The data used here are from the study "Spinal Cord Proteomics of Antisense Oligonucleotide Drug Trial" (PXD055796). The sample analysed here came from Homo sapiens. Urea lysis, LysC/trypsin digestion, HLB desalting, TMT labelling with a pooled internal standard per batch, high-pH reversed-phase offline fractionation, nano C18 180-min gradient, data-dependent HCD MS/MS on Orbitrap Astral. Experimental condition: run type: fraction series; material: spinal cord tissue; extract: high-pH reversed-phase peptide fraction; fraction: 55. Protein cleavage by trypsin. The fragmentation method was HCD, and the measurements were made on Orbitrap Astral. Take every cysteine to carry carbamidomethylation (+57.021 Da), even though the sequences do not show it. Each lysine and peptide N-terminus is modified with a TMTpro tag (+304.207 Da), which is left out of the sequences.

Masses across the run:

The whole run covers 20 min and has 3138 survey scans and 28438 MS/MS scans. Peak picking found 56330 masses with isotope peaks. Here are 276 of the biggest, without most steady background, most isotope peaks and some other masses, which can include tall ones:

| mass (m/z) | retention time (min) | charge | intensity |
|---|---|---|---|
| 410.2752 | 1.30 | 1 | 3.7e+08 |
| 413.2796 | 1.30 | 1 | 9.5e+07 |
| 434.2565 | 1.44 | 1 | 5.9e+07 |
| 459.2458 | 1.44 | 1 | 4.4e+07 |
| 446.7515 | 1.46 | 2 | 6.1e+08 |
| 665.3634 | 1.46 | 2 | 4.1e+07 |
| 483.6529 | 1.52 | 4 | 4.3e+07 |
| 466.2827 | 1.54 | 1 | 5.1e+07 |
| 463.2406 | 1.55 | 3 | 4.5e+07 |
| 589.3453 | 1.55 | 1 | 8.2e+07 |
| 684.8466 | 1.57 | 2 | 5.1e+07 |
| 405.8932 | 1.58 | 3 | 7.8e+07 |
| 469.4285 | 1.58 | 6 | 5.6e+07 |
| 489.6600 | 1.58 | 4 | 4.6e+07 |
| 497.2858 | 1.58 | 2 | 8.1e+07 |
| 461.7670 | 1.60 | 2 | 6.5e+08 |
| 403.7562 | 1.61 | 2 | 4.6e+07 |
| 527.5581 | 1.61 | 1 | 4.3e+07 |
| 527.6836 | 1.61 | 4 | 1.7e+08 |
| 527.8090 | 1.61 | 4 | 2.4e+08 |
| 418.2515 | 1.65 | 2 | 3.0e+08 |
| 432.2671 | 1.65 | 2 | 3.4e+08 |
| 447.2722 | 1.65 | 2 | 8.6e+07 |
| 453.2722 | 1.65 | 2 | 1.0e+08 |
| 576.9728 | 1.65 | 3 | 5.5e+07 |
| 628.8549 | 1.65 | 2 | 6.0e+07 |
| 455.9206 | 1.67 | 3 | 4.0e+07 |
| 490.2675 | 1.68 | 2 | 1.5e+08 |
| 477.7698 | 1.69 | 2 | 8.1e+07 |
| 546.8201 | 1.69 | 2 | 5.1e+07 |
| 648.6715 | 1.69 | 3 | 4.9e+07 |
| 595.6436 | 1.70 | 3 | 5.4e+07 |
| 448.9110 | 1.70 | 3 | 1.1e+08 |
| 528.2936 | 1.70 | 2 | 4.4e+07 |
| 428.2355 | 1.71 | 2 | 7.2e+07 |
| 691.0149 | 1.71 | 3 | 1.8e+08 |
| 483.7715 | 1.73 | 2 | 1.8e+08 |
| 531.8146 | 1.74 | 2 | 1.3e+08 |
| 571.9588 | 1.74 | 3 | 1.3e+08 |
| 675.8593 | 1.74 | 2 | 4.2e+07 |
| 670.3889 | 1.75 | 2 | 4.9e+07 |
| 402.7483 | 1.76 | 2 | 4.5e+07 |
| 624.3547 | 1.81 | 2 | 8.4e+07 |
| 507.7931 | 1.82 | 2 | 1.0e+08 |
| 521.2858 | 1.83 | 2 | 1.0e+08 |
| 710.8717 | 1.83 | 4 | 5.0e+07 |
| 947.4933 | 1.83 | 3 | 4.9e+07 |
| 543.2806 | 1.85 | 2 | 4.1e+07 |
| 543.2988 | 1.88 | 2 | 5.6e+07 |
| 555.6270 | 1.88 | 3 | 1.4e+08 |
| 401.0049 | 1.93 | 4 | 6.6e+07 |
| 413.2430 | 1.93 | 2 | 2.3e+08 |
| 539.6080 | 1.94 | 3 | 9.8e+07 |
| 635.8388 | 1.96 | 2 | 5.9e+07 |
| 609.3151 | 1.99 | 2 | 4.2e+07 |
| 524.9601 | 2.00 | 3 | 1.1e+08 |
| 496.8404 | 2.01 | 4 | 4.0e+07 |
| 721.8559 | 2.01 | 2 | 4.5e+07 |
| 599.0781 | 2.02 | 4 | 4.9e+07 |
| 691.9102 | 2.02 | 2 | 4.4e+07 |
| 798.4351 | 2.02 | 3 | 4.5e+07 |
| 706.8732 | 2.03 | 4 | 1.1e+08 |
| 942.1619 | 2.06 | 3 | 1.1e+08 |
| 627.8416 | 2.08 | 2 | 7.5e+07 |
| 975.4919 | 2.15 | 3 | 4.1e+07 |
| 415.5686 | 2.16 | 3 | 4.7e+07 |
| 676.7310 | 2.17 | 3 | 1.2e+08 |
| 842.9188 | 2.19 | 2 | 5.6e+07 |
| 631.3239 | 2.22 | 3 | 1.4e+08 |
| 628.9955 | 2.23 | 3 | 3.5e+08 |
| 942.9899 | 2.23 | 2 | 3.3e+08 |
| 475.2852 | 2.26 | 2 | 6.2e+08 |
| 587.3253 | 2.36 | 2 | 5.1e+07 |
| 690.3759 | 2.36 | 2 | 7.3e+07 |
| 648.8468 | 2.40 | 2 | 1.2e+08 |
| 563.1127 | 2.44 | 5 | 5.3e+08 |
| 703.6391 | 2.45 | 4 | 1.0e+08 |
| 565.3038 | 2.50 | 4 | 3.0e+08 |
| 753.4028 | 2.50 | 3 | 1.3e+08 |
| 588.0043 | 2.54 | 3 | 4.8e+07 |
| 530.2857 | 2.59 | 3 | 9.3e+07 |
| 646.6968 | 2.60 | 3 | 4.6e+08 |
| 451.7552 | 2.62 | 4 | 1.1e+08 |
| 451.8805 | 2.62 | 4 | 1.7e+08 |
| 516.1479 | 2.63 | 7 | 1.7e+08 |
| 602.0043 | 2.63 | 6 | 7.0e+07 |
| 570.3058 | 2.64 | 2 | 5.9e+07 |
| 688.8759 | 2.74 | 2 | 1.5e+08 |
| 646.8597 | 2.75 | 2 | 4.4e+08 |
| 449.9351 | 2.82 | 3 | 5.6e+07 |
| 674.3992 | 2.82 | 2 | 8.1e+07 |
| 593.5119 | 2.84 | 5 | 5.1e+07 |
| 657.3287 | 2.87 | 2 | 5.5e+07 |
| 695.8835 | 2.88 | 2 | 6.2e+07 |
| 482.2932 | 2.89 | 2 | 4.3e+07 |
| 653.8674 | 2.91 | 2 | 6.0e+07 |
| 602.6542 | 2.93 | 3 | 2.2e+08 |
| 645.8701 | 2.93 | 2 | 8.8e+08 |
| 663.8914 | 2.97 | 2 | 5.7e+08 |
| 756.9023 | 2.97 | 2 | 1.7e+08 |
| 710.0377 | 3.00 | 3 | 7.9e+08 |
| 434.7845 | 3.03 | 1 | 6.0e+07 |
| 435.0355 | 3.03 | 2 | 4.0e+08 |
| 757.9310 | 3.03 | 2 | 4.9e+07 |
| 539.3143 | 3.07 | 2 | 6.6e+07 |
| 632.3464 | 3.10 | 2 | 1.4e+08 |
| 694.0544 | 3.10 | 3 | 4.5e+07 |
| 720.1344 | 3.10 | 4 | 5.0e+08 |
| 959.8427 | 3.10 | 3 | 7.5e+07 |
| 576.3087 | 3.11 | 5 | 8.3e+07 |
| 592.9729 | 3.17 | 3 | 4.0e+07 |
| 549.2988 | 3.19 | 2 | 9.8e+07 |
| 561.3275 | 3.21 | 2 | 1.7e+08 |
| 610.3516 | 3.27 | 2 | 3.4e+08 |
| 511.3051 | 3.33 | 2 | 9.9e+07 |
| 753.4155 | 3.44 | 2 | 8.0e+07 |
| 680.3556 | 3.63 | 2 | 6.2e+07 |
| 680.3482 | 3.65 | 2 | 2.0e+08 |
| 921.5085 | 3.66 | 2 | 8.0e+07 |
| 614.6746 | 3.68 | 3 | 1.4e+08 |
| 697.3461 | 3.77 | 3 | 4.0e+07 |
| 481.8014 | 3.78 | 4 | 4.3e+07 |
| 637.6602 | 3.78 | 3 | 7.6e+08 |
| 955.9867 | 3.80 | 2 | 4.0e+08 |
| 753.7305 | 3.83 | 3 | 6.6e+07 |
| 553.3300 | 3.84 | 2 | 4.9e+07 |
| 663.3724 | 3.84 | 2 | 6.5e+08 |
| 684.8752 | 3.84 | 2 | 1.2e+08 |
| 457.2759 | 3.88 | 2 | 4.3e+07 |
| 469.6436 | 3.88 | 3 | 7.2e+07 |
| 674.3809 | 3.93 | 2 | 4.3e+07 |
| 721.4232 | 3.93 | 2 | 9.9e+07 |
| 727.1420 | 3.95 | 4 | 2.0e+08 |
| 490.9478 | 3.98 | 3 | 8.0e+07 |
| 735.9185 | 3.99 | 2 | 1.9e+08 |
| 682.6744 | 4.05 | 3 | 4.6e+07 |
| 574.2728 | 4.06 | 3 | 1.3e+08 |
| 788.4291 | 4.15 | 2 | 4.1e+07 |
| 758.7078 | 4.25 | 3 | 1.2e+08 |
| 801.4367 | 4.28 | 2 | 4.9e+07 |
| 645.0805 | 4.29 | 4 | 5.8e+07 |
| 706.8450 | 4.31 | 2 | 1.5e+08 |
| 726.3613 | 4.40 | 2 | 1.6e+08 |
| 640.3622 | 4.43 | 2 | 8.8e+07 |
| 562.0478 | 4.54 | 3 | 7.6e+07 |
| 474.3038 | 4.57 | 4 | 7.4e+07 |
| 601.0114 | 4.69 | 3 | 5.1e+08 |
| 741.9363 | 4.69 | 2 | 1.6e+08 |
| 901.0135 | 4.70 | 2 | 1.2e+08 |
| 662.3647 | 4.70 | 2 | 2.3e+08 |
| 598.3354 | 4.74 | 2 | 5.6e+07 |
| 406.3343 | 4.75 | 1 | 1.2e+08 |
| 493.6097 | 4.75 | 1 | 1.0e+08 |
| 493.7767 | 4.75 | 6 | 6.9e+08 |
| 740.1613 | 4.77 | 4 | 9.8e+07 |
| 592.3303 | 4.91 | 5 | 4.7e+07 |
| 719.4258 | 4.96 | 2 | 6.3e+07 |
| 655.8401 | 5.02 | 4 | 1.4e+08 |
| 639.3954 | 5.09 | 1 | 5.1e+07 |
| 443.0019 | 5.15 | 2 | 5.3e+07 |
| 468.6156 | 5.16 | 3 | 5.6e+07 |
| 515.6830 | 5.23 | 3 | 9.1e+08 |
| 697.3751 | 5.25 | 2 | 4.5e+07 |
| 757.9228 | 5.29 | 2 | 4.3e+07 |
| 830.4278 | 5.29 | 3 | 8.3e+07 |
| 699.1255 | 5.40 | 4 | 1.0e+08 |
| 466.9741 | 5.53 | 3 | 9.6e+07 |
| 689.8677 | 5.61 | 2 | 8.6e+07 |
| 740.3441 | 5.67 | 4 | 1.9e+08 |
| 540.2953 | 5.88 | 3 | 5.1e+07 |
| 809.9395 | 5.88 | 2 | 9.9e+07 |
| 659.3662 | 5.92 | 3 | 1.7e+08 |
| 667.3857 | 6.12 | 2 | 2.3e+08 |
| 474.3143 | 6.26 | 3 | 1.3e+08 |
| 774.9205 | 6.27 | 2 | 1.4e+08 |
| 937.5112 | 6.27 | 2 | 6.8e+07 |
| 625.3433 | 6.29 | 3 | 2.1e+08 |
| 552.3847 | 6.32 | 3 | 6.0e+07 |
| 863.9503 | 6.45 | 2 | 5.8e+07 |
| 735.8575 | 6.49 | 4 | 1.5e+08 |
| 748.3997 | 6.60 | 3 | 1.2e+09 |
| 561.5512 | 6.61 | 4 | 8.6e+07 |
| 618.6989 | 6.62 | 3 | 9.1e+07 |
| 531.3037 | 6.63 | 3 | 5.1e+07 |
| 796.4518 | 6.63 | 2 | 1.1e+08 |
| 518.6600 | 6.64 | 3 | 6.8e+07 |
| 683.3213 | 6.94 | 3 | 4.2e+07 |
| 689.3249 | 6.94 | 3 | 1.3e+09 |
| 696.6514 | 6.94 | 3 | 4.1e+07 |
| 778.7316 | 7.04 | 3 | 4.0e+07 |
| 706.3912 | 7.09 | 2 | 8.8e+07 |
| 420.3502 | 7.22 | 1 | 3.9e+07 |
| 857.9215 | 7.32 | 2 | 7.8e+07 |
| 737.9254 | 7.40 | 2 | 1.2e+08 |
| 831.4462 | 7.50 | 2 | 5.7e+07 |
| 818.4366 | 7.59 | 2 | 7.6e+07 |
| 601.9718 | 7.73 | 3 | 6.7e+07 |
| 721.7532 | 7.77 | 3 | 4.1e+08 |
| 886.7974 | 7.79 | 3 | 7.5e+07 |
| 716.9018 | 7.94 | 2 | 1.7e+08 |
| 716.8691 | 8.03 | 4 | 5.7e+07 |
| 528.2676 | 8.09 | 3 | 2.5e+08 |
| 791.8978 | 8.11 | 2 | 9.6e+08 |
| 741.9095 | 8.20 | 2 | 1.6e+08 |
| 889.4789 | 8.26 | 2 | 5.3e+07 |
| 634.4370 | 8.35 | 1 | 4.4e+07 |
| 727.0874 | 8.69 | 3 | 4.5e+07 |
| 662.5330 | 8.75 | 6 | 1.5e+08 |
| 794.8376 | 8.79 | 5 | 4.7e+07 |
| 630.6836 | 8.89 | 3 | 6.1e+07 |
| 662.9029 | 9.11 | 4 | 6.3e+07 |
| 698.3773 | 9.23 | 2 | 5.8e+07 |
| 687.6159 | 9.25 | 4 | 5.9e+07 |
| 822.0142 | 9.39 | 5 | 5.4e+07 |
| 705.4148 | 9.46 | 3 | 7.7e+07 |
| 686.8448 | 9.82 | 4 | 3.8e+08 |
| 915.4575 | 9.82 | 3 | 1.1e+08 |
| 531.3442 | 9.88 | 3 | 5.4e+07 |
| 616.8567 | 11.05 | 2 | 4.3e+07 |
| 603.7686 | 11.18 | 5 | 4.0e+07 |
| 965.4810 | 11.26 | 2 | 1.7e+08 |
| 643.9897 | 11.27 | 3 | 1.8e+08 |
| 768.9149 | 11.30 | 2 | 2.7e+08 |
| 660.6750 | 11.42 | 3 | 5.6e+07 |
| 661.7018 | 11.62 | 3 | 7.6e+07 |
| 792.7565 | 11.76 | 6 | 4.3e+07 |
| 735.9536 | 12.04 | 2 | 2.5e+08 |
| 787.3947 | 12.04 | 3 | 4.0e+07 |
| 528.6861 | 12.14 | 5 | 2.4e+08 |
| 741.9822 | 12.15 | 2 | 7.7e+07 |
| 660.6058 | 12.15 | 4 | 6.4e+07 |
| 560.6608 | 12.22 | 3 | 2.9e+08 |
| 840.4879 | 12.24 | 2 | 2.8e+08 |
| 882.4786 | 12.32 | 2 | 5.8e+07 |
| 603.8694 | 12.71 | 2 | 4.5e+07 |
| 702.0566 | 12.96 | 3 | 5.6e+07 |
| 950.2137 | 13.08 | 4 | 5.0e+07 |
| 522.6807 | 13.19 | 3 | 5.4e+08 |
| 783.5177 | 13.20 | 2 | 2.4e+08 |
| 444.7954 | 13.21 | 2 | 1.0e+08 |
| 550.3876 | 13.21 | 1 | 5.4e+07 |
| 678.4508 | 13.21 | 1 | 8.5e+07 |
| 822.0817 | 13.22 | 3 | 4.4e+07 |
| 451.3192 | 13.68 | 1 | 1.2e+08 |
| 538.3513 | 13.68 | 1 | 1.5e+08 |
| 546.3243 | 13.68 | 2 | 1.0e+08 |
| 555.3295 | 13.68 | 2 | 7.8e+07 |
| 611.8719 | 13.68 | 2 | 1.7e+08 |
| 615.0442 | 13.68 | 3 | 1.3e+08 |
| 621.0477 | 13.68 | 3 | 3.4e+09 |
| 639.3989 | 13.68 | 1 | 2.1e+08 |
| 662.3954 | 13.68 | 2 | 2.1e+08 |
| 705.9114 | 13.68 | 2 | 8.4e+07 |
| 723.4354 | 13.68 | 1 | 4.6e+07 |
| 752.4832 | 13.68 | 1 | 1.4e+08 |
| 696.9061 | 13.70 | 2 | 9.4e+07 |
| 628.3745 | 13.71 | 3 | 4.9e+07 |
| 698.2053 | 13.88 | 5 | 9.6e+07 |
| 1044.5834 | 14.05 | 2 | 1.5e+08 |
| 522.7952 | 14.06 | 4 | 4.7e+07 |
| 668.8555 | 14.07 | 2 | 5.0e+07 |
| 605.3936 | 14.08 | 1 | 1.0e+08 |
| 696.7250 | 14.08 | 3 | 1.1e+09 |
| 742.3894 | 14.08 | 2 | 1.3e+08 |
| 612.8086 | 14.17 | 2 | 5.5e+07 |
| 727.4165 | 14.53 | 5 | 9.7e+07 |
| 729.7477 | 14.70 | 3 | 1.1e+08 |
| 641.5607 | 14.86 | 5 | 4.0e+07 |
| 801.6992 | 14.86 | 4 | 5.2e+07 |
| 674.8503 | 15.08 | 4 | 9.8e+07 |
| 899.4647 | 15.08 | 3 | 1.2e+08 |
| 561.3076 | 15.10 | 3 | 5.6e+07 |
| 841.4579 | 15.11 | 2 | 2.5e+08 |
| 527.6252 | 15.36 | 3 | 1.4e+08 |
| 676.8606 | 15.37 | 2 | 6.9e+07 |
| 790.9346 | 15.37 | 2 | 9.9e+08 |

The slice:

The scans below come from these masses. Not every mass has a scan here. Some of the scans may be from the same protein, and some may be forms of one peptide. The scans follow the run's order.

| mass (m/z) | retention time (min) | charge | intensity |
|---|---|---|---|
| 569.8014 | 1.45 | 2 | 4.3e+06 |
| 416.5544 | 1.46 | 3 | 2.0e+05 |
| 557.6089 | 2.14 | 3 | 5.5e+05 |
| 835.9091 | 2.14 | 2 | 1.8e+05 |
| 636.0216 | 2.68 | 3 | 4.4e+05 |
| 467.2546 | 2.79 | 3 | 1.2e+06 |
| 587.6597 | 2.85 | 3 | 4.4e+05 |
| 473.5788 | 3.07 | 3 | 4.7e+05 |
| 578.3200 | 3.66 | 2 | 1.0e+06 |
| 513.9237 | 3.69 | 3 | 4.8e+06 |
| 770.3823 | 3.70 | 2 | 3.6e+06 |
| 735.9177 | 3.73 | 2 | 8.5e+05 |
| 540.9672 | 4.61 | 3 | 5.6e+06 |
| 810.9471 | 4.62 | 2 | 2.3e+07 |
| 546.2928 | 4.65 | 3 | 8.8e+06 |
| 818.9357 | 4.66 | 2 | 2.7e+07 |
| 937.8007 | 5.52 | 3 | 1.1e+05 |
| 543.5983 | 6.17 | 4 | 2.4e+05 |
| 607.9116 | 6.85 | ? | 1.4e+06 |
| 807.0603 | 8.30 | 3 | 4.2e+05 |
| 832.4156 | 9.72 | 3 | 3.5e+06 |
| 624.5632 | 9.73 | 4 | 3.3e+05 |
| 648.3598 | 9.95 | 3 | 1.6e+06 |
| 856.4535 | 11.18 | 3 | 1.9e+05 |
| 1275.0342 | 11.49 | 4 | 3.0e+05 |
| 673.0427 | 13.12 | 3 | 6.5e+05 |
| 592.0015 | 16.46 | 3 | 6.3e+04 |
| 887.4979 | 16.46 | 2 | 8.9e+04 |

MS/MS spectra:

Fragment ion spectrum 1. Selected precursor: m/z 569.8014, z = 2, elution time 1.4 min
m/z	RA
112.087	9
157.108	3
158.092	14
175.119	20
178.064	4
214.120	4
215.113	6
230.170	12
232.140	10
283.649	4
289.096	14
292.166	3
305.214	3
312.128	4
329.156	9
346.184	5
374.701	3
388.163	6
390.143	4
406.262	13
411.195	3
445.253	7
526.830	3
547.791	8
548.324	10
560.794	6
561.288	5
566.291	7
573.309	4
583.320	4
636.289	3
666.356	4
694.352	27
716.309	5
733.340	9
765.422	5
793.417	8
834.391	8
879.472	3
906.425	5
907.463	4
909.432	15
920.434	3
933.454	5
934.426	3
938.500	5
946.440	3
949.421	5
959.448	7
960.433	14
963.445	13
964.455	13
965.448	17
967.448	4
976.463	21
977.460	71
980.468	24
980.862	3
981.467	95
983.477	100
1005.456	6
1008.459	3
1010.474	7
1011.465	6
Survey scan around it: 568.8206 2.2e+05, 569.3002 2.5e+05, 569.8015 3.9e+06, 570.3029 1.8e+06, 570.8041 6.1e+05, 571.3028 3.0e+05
Fragment annotation:
175.119  y1 +R
232.140  y2 +G
346.184  y3 +N
445.253  y4 +V
573.309  y5 +Q
733.340  y6 +C
406.262  b1 +T
566.291  b2 +C
694.352  b3 +Q
793.417  b4 +V
907.463  b5 +N
157.108  y1-H2O
158.092  y1-NH3
215.113  y2-NH3
329.156  y3-NH3
716.309  y6-NH3
666.356  a3
765.422  a4
879.472  a5
560.794  precursor-H2O++
561.288  precursor-NH3++
388.163  CQV internal
112.087  imm(R-NH3)
305.214  intact tag
Candidates:
1. TCQVNGR (99%)

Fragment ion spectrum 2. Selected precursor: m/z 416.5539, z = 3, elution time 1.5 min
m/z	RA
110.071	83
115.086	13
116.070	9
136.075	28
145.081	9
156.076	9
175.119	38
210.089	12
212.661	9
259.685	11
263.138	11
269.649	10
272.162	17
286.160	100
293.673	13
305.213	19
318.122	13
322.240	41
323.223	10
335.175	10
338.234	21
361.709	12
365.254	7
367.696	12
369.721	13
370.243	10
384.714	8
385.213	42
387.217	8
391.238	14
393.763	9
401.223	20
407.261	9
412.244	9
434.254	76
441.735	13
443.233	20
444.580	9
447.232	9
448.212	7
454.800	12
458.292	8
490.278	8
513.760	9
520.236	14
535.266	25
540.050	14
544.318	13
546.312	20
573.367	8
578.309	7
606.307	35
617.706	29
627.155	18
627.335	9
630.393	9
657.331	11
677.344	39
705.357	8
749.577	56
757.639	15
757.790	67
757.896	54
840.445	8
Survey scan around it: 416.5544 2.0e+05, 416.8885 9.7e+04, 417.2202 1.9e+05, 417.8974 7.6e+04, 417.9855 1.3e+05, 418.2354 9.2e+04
Fragment annotation:
175.119  y1 +R
535.266  y4 +SLC
606.307  y5 +A
677.344  y6 +A
434.254  b1 +E
286.160  b2++ +H
318.122  y2-NH3
272.162  ASL internal
110.071  imm(H)
305.213  intact tag
Candidates:
1. EHAASLCR (98%)

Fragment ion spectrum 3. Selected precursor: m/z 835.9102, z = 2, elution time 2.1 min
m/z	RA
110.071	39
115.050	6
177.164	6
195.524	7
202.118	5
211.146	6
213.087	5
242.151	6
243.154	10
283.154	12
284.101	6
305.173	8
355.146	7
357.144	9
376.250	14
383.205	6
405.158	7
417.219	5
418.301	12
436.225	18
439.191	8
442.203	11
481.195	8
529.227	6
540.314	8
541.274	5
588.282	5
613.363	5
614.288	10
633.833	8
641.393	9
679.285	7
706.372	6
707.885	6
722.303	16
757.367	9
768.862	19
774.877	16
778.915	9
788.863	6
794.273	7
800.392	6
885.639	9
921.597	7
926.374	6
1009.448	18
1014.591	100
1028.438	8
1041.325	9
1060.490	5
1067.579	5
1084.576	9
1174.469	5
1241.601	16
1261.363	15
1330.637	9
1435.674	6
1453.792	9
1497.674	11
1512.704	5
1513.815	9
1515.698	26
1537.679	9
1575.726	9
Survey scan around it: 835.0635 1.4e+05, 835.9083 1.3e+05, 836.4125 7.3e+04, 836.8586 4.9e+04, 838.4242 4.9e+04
Fragment annotation:
722.303  y5
1009.448  y8 +SVT
418.301  b1 +L
405.158  y3-NH3
110.071  imm(H)
Candidates:
1. LEDSVTYHCSR (90%)

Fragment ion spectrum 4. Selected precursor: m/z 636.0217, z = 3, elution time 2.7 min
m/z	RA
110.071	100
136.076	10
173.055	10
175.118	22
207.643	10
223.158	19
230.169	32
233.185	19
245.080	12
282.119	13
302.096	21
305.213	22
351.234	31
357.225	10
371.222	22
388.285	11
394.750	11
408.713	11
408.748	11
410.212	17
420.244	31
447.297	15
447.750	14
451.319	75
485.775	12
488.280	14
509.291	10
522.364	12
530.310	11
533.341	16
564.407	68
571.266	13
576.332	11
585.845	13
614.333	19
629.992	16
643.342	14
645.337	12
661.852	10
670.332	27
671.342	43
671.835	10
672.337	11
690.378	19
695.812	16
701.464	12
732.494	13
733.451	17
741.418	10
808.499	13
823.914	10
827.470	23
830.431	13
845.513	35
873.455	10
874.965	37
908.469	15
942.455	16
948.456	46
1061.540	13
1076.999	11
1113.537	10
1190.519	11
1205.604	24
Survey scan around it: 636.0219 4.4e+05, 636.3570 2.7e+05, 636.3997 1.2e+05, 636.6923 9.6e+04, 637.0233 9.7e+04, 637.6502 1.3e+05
Fragment annotation:
451.319  y1 +K
564.407  y2 +I
701.464  y3 +H
351.234  y3++
394.750  y4++ +S
845.513  y5 +G
447.297  b2 +AA
576.332  b3 +E
690.378  b4 +N
948.456  b6 +EE
1061.540  b7 +I
1205.604  b9 +GS
671.835  b10++ +H
282.119  GSH internal
110.071  imm(H)
305.213  intact tag
672.337  b10++ iso1
Candidates:
1. AAENEEIGSHIK (99%)

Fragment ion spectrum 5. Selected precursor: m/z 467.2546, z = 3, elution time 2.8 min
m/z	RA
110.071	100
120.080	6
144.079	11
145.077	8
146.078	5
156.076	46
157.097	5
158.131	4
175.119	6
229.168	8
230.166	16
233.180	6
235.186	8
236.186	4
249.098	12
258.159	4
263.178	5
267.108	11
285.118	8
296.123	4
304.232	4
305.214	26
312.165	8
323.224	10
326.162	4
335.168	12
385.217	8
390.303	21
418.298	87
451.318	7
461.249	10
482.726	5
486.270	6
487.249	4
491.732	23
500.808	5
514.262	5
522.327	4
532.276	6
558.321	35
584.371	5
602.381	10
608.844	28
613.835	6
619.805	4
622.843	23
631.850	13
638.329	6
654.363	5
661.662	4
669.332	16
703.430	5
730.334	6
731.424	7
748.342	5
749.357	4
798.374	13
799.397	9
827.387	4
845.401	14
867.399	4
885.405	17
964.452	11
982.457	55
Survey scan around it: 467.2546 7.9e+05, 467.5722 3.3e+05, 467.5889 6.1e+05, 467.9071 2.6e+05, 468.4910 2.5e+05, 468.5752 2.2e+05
Fragment annotation:
156.076  y1 +H
285.118  y2 +E
669.332  y5 +LRD
335.168  y5++
798.374  y6 +E
885.405  y7 +S
982.457  y8 +P
491.732  y8++
418.298  b1 +L
602.381  b3 +PS
731.424  b4 +E
500.808  b6++ +LR
558.321  b7++ +D
622.843  b8++ +E
267.108  y2-H2O
326.162  y5-H2O++
867.399  y7-H2O
964.452  y8-H2O
482.726  y8-H2O++
584.371  b3-H2O
613.835  b8-H2O++
390.303  a1
703.430  a4
461.249  precursor-H2O+++
385.217  LRD internal
514.262  ELRD internal
110.071  imm(H)
305.214  intact tag
Candidates:
1. LPSELRDEH (99%)

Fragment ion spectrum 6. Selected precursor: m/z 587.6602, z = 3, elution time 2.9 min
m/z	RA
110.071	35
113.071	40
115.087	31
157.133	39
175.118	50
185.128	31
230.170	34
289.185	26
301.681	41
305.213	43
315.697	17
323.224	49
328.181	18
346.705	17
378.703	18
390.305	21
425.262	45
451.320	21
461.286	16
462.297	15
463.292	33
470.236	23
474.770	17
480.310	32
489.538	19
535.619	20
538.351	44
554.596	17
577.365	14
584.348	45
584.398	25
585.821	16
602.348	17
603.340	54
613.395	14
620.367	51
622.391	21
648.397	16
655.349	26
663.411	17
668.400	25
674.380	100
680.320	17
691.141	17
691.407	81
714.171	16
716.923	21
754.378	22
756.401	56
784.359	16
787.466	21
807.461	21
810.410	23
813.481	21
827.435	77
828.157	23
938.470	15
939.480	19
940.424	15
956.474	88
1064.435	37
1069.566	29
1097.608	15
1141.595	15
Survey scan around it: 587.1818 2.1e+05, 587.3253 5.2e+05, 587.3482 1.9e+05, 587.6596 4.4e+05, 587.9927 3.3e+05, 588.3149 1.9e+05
Fragment annotation:
175.118  y1 +R
425.262  y3 +HI
655.349  y5 +TE
328.181  y5++
756.401  y6 +T
378.703  y6++
827.435  y7 +A
956.474  y8 +E
1069.566  y9 +L
463.292  b2 +GT
603.340  b9++
810.410  y7-NH3
938.470  y8-H2O
470.236  y8-NH3++
602.348  b3-NH3
301.681  b3-NH3++
110.071  imm(H)
305.213  intact tag
939.480  y8-H2O iso1
Candidates:
1. GTRALEATTEHIR at M+2 (90%)

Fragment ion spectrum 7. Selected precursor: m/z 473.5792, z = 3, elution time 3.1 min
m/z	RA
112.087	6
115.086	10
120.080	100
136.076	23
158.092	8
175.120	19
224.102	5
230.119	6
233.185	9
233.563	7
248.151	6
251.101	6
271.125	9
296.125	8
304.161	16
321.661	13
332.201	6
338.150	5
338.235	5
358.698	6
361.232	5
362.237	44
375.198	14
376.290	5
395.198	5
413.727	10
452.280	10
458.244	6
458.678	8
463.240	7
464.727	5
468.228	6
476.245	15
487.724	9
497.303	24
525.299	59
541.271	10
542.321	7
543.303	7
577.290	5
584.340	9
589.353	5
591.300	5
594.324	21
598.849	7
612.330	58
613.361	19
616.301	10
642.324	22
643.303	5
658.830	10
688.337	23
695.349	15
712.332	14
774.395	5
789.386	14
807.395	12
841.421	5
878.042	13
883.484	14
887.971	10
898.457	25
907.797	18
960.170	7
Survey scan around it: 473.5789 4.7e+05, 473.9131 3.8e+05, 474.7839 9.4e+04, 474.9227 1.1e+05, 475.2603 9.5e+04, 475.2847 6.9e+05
Fragment annotation: none made
Candidates: unassigned

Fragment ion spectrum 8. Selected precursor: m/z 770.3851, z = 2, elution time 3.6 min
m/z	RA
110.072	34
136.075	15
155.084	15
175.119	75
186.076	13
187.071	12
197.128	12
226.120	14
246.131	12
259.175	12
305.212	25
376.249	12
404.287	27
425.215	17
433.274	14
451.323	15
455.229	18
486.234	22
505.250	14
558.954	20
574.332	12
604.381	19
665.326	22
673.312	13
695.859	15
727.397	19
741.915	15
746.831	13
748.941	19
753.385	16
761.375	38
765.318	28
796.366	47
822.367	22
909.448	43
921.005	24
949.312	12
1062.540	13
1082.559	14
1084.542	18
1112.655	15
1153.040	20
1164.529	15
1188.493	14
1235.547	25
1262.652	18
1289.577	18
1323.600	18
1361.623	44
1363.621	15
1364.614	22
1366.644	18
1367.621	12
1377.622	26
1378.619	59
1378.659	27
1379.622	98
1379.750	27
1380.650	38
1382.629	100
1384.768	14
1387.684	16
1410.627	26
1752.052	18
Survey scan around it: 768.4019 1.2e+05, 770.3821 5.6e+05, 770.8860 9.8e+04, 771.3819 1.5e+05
Fragment annotation:
175.119  y1 +R
376.249  b1 +A
665.326  b3 +EC
796.366  b4 +M
909.448  b5 +L
486.234  y4-NH3
761.375  precursor-H2O++
305.212  intact tag
Candidates:
1. AECMLQQAER (99%)

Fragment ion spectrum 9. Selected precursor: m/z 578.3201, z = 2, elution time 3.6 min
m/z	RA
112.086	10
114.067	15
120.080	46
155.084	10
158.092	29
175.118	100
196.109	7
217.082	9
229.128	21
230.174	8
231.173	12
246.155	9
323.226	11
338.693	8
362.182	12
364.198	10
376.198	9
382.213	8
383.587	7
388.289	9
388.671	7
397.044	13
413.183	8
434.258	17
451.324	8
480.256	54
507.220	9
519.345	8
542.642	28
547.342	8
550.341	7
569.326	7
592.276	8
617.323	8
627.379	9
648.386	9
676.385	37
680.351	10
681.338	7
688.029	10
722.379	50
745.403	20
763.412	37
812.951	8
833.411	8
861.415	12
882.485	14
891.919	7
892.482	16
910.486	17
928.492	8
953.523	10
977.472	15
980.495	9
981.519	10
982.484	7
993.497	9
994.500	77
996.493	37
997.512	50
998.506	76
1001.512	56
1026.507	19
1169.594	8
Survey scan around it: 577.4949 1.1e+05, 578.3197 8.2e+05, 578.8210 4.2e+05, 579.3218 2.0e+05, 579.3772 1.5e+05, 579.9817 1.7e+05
Fragment annotation:
175.118  y1 +R
246.155  y2 +A
480.256  y4 +SF
722.379  y6 +IE
434.258  b1 +E
547.342  b2 +I
676.385  b3 +E
763.412  b4 +S
910.486  b5 +F
981.519  b6 +A
158.092  y1-NH3
229.128  y2-NH3
376.198  y3-NH3
592.276  y5-NH3
745.403  b4-H2O
892.482  b5-H2O
519.345  a2
648.386  a3
882.485  a5
953.523  a6
569.326  precursor-H2O++
217.082  ES internal
112.086  imm(R-NH3)
120.080  imm(F)
Candidates:
1. EIESFAR (98%)

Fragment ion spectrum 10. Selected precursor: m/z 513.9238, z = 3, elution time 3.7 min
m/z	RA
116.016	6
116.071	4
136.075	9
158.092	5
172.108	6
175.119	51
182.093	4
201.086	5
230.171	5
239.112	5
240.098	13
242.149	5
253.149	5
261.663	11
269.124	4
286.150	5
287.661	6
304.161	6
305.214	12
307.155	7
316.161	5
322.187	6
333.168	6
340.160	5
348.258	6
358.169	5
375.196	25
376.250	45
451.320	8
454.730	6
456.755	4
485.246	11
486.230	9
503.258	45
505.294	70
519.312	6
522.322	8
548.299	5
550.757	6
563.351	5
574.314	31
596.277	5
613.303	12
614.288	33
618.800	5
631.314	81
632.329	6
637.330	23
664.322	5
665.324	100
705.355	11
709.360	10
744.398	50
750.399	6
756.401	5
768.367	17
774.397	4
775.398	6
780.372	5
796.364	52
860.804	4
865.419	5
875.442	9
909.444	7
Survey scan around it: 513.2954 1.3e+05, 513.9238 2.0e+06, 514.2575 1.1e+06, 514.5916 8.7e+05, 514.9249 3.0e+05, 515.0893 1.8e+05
The same neutral mass as scan 8, at another charge and at about the same time. Recurring here: scan 8's b1, b3, b4, b5 and y1.
Fragment annotation:
175.119  y1 +R
304.161  y2 +E
375.196  y3 +A
503.258  y4 +Q
631.314  y5 +Q
316.161  y5++
744.398  y6 +L
875.442  y7 +M
376.250  b1 +A
505.294  b2 +E
665.324  b3 +C
796.364  b4 +M
909.444  b5 +L
158.092  y1-NH3
286.150  y2-H2O
358.169  y3-NH3
485.246  y4-H2O
486.230  y4-NH3
613.303  y5-H2O
614.288  y5-NH3
307.155  y5-H2O++
348.258  a1
637.330  a3
768.367  a4
201.086  AE internal
242.149  LQ internal
305.214  intact tag
Candidates:
1. AECMLQQAER (99%)

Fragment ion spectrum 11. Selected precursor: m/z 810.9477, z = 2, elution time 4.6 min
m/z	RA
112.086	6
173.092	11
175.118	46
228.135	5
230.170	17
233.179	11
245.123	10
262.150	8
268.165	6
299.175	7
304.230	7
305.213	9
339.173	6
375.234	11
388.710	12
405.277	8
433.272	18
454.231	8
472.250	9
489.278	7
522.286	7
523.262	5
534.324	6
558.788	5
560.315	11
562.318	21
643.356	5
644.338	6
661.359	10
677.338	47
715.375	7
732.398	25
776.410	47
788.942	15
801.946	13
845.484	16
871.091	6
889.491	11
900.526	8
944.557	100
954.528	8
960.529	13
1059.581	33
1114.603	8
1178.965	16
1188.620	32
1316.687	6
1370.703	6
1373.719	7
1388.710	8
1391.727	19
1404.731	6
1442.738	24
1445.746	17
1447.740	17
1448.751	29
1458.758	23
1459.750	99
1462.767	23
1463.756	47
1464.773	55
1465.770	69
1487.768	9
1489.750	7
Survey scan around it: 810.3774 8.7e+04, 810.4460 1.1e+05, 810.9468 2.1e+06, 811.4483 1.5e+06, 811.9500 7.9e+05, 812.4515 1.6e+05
Fragment annotation:
175.118  y1 +R
262.150  y2 +S
375.234  y3 +L
489.278  y4 +N
560.315  y5 +A
661.359  y6 +T
732.398  y7 +A
845.484  y8 +I
944.557  y9 +V
1059.581  y10 +D
1188.620  y11 +E
433.272  b1 +Q
562.318  b2 +E
677.338  b3 +D
776.410  b4 +V
889.491  b5 +I
960.529  b6 +A
245.123  y2-NH3
472.250  y4-NH3
643.356  y6-H2O
644.338  y6-NH3
715.375  y7-NH3
1114.603  b8-H2O
405.277  a1
534.324  a2
801.946  precursor-H2O++
173.092  AT internal
228.135  NL internal
112.086  imm(R-NH3)
305.213  intact tag
Candidates:
1. QEDVIATANLSR (99%)

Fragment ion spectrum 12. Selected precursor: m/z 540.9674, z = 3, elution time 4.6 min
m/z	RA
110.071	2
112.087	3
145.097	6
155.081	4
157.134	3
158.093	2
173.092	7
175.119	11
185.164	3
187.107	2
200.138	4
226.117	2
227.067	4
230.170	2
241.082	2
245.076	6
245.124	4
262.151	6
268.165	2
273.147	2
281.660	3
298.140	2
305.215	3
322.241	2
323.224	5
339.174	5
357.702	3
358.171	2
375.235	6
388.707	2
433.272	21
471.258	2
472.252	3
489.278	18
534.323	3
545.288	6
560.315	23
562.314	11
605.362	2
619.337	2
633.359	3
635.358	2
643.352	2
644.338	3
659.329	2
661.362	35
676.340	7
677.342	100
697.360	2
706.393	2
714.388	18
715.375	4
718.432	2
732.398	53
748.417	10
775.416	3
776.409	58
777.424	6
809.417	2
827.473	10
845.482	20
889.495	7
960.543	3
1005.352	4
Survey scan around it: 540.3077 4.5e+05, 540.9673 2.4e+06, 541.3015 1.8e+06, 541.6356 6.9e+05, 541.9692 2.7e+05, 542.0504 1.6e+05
Same neutral mass as scan 11, in a different charge state and at about the same time. Shared peaks include that scan's y1, y2, y3, y4, y5, y6, y7 and y8.
Fragment annotation:
175.119  y1 +R
262.151  y2 +S
375.235  y3 +L
489.278  y4 +N
560.315  y5 +A
661.362  y6 +T
732.398  y7 +A
845.482  y8 +I
433.272  b1 +Q
562.314  b2 +E
677.342  b3 +D
776.409  b4 +V
889.495  b5 +I
158.093  y1-NH3
245.124  y2-NH3
472.252  y4-NH3
643.352  y6-H2O
644.338  y6-NH3
714.388  y7-H2O
715.375  y7-NH3
357.702  y7-H2O++
827.473  y8-H2O
545.288  b2-NH3
659.329  b3-H2O
534.323  a2
748.417  a4
145.097  AT-CO internal
155.081  AT-H2O internal
173.092  AT internal
227.067  ED-H2O internal
245.076  ED internal
358.171  ATAN internal
112.087  imm(R-NH3)
305.215  intact tag
Candidates:
1. QEDVIATANLSR (99%)

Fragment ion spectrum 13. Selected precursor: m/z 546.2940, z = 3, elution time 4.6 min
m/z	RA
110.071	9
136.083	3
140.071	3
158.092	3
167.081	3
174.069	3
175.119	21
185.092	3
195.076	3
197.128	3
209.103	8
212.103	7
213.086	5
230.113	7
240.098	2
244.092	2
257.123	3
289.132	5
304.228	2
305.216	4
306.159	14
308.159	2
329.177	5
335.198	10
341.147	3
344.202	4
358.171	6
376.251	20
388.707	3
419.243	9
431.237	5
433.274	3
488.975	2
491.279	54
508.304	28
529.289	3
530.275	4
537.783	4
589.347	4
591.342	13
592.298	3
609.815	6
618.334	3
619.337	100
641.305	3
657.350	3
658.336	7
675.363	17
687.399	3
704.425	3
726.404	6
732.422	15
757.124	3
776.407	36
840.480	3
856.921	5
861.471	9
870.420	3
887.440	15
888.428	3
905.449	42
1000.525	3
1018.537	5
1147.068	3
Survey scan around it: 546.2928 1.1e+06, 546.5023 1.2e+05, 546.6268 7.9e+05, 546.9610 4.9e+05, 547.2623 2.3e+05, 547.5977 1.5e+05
Fragment annotation:
175.119  y1 +R
306.159  y2 +M
419.243  y3 +L
675.363  y5 +QQ
776.407  y6 +T
388.707  y6++
905.449  y7 +E
1018.537  y8 +I
376.251  b1 +A
491.279  b2 +D
619.337  b3 +Q
732.422  b4 +I
861.471  b5 +E
158.092  y1-NH3
289.132  y2-NH3
529.289  y4-H2O
530.275  y4-NH3
658.336  y5-NH3
887.440  y7-H2O
888.428  y7-NH3
1000.525  y8-H2O
591.342  a3
704.425  a4
212.103  TQ-H2O internal
230.113  TQ internal
244.092  DQ internal
257.123  QQ internal
358.171  TQQ internal
305.216  intact tag
Candidates:
1. ADQIETQQLMR (99%)

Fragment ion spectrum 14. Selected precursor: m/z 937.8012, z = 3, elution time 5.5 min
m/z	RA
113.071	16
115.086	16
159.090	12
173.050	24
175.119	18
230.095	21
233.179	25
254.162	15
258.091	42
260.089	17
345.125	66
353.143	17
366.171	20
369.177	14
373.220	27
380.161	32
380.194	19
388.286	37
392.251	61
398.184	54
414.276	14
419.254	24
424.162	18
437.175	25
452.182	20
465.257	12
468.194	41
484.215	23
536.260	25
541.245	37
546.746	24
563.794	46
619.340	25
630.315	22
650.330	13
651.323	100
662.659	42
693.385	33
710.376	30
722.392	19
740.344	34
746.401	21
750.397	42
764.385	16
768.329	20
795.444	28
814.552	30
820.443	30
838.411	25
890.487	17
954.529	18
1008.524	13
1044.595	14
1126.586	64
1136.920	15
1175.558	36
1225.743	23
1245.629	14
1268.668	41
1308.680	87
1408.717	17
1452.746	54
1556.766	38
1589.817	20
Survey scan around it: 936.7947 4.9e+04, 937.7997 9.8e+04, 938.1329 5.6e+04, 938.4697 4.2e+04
Fragment annotation:
175.119  y1 +R
373.220  y3 +TP
630.315  y5 +EQ
1126.586  y11
563.794  y11++
1268.668  y13 +AA
1452.746  y15 +PS
392.251  b1 +S
651.323  b4 +SGD
750.397  b5 +V
1175.558  b9
254.162  y2-H2O
260.089  SGD internal
345.125  CPS internal
369.177  GDVP internal
Candidates:
1. SSGDVPAPCPSPSAAPGVGSVEQTPR (90%)

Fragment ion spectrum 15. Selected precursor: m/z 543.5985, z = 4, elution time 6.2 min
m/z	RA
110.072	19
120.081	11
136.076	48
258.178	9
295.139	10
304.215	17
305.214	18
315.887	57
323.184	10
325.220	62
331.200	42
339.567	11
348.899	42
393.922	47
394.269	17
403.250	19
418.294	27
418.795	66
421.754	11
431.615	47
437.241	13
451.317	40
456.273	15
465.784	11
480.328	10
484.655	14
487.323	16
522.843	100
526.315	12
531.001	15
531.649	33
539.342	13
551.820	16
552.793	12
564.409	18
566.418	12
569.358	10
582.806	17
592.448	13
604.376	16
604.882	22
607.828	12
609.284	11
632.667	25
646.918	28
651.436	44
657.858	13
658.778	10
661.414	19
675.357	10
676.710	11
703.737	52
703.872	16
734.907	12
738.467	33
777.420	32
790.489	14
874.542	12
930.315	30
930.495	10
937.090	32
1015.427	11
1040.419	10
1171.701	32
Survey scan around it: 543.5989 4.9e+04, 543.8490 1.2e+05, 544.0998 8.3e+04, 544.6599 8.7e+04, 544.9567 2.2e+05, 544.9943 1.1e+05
Fragment annotation:
451.317  y1 +K
564.409  y2 +L
651.436  y3 +S
738.467  y4 +S
418.795  b2++ +KV
487.323  b3++ +H
325.220  b3+++
522.843  b4++ +A
348.899  b4+++
604.376  b5++ +Y
403.250  b5+++
539.342  precursor-NH3++++
110.072  imm(H)
136.076  imm(Y)
305.214  intact tag
604.882  b5++ iso1
Candidates:
1. KVHAYIISSLK (99%)

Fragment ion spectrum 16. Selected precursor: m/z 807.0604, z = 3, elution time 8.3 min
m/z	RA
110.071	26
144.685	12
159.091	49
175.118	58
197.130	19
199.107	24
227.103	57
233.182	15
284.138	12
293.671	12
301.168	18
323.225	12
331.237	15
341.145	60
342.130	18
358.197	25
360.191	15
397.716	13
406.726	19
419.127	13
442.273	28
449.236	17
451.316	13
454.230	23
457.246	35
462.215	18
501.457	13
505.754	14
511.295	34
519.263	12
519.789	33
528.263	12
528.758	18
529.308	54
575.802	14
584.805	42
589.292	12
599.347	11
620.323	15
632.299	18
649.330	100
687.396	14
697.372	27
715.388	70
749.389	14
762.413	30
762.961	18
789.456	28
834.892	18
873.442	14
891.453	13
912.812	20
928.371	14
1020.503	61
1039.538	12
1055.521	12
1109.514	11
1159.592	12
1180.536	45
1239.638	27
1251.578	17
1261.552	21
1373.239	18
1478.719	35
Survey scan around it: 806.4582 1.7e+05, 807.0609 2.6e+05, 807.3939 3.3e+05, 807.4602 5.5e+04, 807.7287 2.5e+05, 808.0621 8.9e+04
Fragment annotation:
175.118  y1 +R
649.330  y5
762.413  y6 +L
891.453  y7 +E
1020.503  y8 +E
1180.536  y9 +C
1251.578  y10 +A
1478.719  y12 +NL
442.273  b1 +H
529.308  b2 +S
715.388  b3 +W
358.197  b3++
406.726  b4++ +P
1055.521  b6 +EN
528.263  b6++
584.805  b7++ +L
1239.638  b8 +A
620.323  b8++
632.299  y5-NH3
873.442  y7-H2O
511.295  b2-H2O
697.372  b3-H2O
397.716  b4-H2O++
519.263  b6-H2O++
575.802  b7-H2O++
687.396  a3
197.130  PV internal
199.107  PE-CO internal
227.103  PE internal
284.138  WP internal
341.145  PEN internal
360.191  PVY internal
454.230  PENL internal
110.071  imm(H)
159.091  imm(W)
Candidates:
1. HSWPENLACEELPVYDR (99%)

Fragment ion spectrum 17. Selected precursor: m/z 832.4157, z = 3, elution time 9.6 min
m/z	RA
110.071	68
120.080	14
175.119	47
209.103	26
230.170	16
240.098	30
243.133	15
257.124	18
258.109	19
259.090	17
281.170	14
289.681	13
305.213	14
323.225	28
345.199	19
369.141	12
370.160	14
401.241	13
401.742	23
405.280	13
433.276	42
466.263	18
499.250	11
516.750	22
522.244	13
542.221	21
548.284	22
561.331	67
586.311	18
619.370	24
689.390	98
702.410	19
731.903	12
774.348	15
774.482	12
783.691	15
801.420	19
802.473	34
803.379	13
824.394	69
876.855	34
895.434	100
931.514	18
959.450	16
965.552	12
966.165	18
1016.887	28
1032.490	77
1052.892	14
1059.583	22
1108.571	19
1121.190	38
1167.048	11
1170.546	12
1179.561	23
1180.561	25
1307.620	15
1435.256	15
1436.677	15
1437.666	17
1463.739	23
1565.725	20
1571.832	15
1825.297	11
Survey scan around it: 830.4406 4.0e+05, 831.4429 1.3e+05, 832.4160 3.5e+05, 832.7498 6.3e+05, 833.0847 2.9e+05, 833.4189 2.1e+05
Fragment annotation:
175.119  y1 +R
548.284  y4 +EMI
824.394  y6 +FE
895.434  y7 +A
1032.490  y8 +H
516.750  y8++
1179.561  y9 +F
1307.620  y10 +Q
433.276  b1 +Q
561.331  b2 +Q
689.390  b3 +Q
802.473  b4 +L
931.514  b5 +E
1059.583  b6 +Q
1463.739  b9 +EQF
774.348  y12-NH3++
959.450  y15-NH3++
405.280  a1
774.482  a4
209.103  HA internal
240.098  EQ-H2O internal
243.133  LE internal
257.124  QQ internal
258.109  EQ internal
259.090  EE internal
499.250  QQLE internal
110.071  imm(H)
120.080  imm(F)
305.213  intact tag
1180.561  y9 iso1
Candidates:
1. QQQLEQEQFHAFEEMIR (99%)

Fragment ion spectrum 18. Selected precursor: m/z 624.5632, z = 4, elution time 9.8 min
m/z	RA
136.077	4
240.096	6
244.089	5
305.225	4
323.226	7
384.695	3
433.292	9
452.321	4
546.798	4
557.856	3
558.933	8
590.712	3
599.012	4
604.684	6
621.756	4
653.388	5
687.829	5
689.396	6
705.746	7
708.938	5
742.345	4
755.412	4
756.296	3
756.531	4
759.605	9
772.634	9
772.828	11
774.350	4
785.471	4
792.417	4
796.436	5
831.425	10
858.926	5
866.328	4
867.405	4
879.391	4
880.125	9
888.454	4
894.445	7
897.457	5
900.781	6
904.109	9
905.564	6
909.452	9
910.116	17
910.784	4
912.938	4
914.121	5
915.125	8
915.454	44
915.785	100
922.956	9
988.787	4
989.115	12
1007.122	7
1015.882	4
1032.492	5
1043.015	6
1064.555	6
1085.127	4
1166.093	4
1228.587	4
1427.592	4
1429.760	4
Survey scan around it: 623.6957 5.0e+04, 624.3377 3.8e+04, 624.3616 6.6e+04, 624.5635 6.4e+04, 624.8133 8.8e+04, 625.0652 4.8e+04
Fragment annotation:
1032.492  y8
689.396  b3 +QQQ
774.350  y12-NH3++
Candidates:
1. QQQLEQEQFHAFEEMIR (60%)

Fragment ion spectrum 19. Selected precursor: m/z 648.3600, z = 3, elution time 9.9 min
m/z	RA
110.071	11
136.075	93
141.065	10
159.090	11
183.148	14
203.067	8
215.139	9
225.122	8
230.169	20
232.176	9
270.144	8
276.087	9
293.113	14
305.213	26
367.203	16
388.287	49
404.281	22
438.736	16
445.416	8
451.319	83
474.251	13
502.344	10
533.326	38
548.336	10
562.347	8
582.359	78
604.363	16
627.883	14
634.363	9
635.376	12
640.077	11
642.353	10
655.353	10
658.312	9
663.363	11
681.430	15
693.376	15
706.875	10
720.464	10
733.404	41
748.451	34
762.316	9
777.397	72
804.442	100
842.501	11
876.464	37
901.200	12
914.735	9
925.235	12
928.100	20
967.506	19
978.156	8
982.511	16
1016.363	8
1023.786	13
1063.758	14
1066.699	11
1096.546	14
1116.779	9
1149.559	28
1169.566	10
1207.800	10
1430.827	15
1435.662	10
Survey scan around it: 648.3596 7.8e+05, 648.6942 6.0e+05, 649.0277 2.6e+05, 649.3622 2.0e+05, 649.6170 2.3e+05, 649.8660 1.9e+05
Fragment annotation:
451.319  y1 +K
582.359  y2 +M
681.430  y3 +V
404.281  b1 +V
533.326  b2 +E
777.397  b4 +ED
876.464  b5 +V
1149.559  b8 +ASD
642.353  precursor-H2O+++
305.213  intact tag
Candidates:
1. VEEDVASDLVMK (99%)

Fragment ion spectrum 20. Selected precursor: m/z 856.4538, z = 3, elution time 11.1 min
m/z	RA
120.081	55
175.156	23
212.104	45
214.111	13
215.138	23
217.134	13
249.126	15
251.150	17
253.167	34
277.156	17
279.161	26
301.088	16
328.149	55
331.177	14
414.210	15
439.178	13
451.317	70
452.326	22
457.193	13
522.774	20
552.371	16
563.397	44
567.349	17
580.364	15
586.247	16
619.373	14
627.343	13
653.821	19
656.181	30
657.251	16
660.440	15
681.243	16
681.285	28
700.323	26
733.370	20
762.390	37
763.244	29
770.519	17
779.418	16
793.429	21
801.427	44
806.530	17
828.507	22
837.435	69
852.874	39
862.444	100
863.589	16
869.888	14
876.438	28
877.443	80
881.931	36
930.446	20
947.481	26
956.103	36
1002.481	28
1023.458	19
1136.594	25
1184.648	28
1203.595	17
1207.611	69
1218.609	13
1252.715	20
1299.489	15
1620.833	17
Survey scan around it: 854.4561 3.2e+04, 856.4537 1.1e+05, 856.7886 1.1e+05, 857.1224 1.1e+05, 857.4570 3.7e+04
Fragment annotation:
451.317  y1 +K
806.530  y4 +LEI
762.390  b4
876.438  b5 +N
947.481  b6 +A
930.446  b6-NH3
619.373  a3
120.081  imm(F)
Candidates:
1. DINDNAPNFPTEELEIK (90%)

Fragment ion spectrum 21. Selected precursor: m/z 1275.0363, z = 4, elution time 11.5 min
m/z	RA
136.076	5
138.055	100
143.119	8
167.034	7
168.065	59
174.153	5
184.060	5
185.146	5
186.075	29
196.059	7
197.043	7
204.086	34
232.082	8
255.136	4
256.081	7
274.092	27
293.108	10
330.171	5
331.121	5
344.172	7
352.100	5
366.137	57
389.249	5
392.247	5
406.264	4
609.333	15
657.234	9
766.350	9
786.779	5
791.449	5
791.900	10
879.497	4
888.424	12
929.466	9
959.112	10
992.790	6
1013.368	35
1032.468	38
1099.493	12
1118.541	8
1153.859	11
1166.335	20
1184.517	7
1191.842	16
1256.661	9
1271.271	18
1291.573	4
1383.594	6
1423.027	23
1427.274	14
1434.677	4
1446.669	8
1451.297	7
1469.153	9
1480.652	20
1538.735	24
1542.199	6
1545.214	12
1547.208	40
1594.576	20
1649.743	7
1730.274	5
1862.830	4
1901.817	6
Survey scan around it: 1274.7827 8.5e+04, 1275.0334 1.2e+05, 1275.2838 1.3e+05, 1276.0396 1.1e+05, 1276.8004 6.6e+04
Fragment annotation:
389.249  y3 +TLR
609.333  y5 +GY
1184.517  y9
766.350  y12++ +ISF
392.247  b1 +S
929.466  b5
138.055  HexNAc fragment oxonium
168.065  HexNAc-2H2O oxonium
186.075  HexNAc-H2O oxonium
204.086  HexNAc oxonium
274.092  NeuAc-H2O oxonium
366.137  HexHexNAc oxonium
657.234  HexHexNAcNeuAc oxonium
1099.493  Y2+++
1547.208  Y1++
136.076  imm(Y)
Candidates:
1. SPYYN(HexNAc4Hex5NeuAc2)VSDEISFHCYDGYTLR at M+2 (90%)

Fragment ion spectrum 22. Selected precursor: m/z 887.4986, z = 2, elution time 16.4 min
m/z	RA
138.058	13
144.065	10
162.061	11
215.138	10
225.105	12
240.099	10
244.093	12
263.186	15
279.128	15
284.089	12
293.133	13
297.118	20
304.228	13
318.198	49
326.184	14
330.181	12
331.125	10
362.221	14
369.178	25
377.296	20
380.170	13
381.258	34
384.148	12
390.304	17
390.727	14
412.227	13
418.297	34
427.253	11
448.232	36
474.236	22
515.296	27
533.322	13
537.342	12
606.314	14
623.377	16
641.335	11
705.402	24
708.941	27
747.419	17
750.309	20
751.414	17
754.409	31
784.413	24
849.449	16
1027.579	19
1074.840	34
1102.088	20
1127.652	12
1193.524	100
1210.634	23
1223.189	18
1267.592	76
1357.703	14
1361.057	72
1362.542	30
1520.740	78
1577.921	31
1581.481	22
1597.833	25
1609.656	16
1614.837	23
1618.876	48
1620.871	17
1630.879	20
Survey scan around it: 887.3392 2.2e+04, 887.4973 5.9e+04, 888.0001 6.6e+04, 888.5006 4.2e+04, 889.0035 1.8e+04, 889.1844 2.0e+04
Fragment annotation:
448.232  y3 +LCR
747.419  y6 +VVT
418.297  b1 +I
1027.579  b6
390.304  a1
Candidates:
1. IFSFLDVVTLCR (90%)

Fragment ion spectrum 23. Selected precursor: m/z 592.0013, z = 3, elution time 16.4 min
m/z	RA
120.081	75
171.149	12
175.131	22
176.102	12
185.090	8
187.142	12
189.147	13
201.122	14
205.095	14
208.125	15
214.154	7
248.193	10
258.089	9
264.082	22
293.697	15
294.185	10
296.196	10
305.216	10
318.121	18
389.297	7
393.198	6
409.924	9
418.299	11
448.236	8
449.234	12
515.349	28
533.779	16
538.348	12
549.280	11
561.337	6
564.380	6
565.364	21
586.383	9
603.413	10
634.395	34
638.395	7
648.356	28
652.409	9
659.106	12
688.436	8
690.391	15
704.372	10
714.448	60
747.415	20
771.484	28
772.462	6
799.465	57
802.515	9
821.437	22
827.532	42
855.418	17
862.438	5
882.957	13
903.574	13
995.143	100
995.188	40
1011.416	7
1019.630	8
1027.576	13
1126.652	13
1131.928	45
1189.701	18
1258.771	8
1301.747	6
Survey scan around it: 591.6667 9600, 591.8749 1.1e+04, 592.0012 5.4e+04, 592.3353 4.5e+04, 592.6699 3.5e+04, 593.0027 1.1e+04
Same neutral mass as scan 22, at another charge and at about the same time. The peaks in common include scan 22's b1, b6, y3 and y6.
Fragment annotation:
448.236  y3 +LCR
549.280  y4 +T
648.356  y5 +V
747.415  y6 +V
862.438  y7 +D
418.299  b1 +I
565.364  b2 +F
799.465  b4 +SF
1027.576  b6 +LD
1126.652  b7 +V
318.121  y2-NH3
634.395  b3-H2O
120.081  imm(F)
305.216  intact tag
Candidates:
1. IFSFLDVVTLCR (99%)

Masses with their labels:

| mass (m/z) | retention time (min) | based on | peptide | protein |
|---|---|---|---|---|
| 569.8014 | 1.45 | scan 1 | TCQVNGR | CFB |
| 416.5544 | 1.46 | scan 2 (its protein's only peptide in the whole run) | EHAASLCR | COMMD4 (rests on one peptide) |
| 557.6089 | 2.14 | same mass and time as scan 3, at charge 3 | LEDSVTYHCSR | CFB |
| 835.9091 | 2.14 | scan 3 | LEDSVTYHCSR | CFB |
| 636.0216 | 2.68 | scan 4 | AAENEEIGSHIK | TLN1 |
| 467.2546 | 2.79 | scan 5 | LPSELRDEH | TLN1 |
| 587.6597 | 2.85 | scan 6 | GTRALEATTEHIR at M+2 | TLN1 |
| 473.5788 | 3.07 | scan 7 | unassigned | - |
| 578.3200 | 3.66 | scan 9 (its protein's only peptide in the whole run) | EIESFAR | GPX7 (rests on one peptide) |
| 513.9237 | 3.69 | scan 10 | AECMLQQAER | LCP1 |
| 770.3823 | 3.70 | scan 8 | AECMLQQAER | LCP1 |
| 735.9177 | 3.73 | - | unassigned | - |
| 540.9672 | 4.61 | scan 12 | QEDVIATANLSR | TLN1 (or a close relative) |
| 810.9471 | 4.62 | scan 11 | QEDVIATANLSR | TLN1 (or a close relative) |
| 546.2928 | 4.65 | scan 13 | ADQIETQQLMR | EHD1 (or a close relative) |
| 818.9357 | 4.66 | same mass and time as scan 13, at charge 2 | ADQIETQQLMR | EHD1 (or a close relative) |
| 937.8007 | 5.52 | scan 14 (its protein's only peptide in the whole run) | SSGDVPAPCPSPSAAPGVGSVEQTPR | CDKN1C (rests on one peptide) |
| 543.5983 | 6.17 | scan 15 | KVHAYIISSLK | EHD1 (or a close relative) |
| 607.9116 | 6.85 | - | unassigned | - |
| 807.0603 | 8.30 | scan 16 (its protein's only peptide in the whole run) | HSWPENLACEELPVYDR | FRZB (rests on one peptide) |
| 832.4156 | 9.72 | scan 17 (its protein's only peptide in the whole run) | QQQLEQEQFHAFEEMIR | STAMBP (rests on one peptide) |
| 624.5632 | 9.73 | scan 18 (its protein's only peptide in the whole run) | QQQLEQEQFHAFEEMIR (uncertain) | STAMBP, if the peptide is right (rests on one peptide) |
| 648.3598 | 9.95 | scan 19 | VEEDVASDLVMK | UGGT1 |
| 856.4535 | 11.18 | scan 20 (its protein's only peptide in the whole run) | DINDNAPNFPTEELEIK | PCDHGA3 (rests on one peptide) |
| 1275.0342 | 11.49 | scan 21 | SPYYN(HexNAc4Hex5NeuAc2)VSDEISFHCYDGYTLR at M+2 | CFB |
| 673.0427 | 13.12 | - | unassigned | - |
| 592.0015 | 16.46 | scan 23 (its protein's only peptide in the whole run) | IFSFLDVVTLCR | FBXL20 (rests on one peptide) |
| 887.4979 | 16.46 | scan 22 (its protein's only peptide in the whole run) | IFSFLDVVTLCR | FBXL20 (rests on one peptide) |

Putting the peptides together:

- Scans 1, 3 and 21: 3 peptides of Complement factor B (CFB, P00751). These scans cover residues 118-138, 144-150 and 183-193 of its 764 residues.
- Scans 4, 5, 6, 11 and 12: 4 peptides of Talin-1 (TLN1, Q9Y490). These scans cover residues 1906-1917, 2142-2154, 2198-2209 and 2533-2541 of its 2541 residues. 1 of the peptides could also come from a close relative.
- Scans 13 and 15: 2 peptides of EH domain-containing protein 1 (EHD1, Q9H4M9). These scans cover residues 221-231 and 305-315 of its 534 residues. Each could also come from a close relative.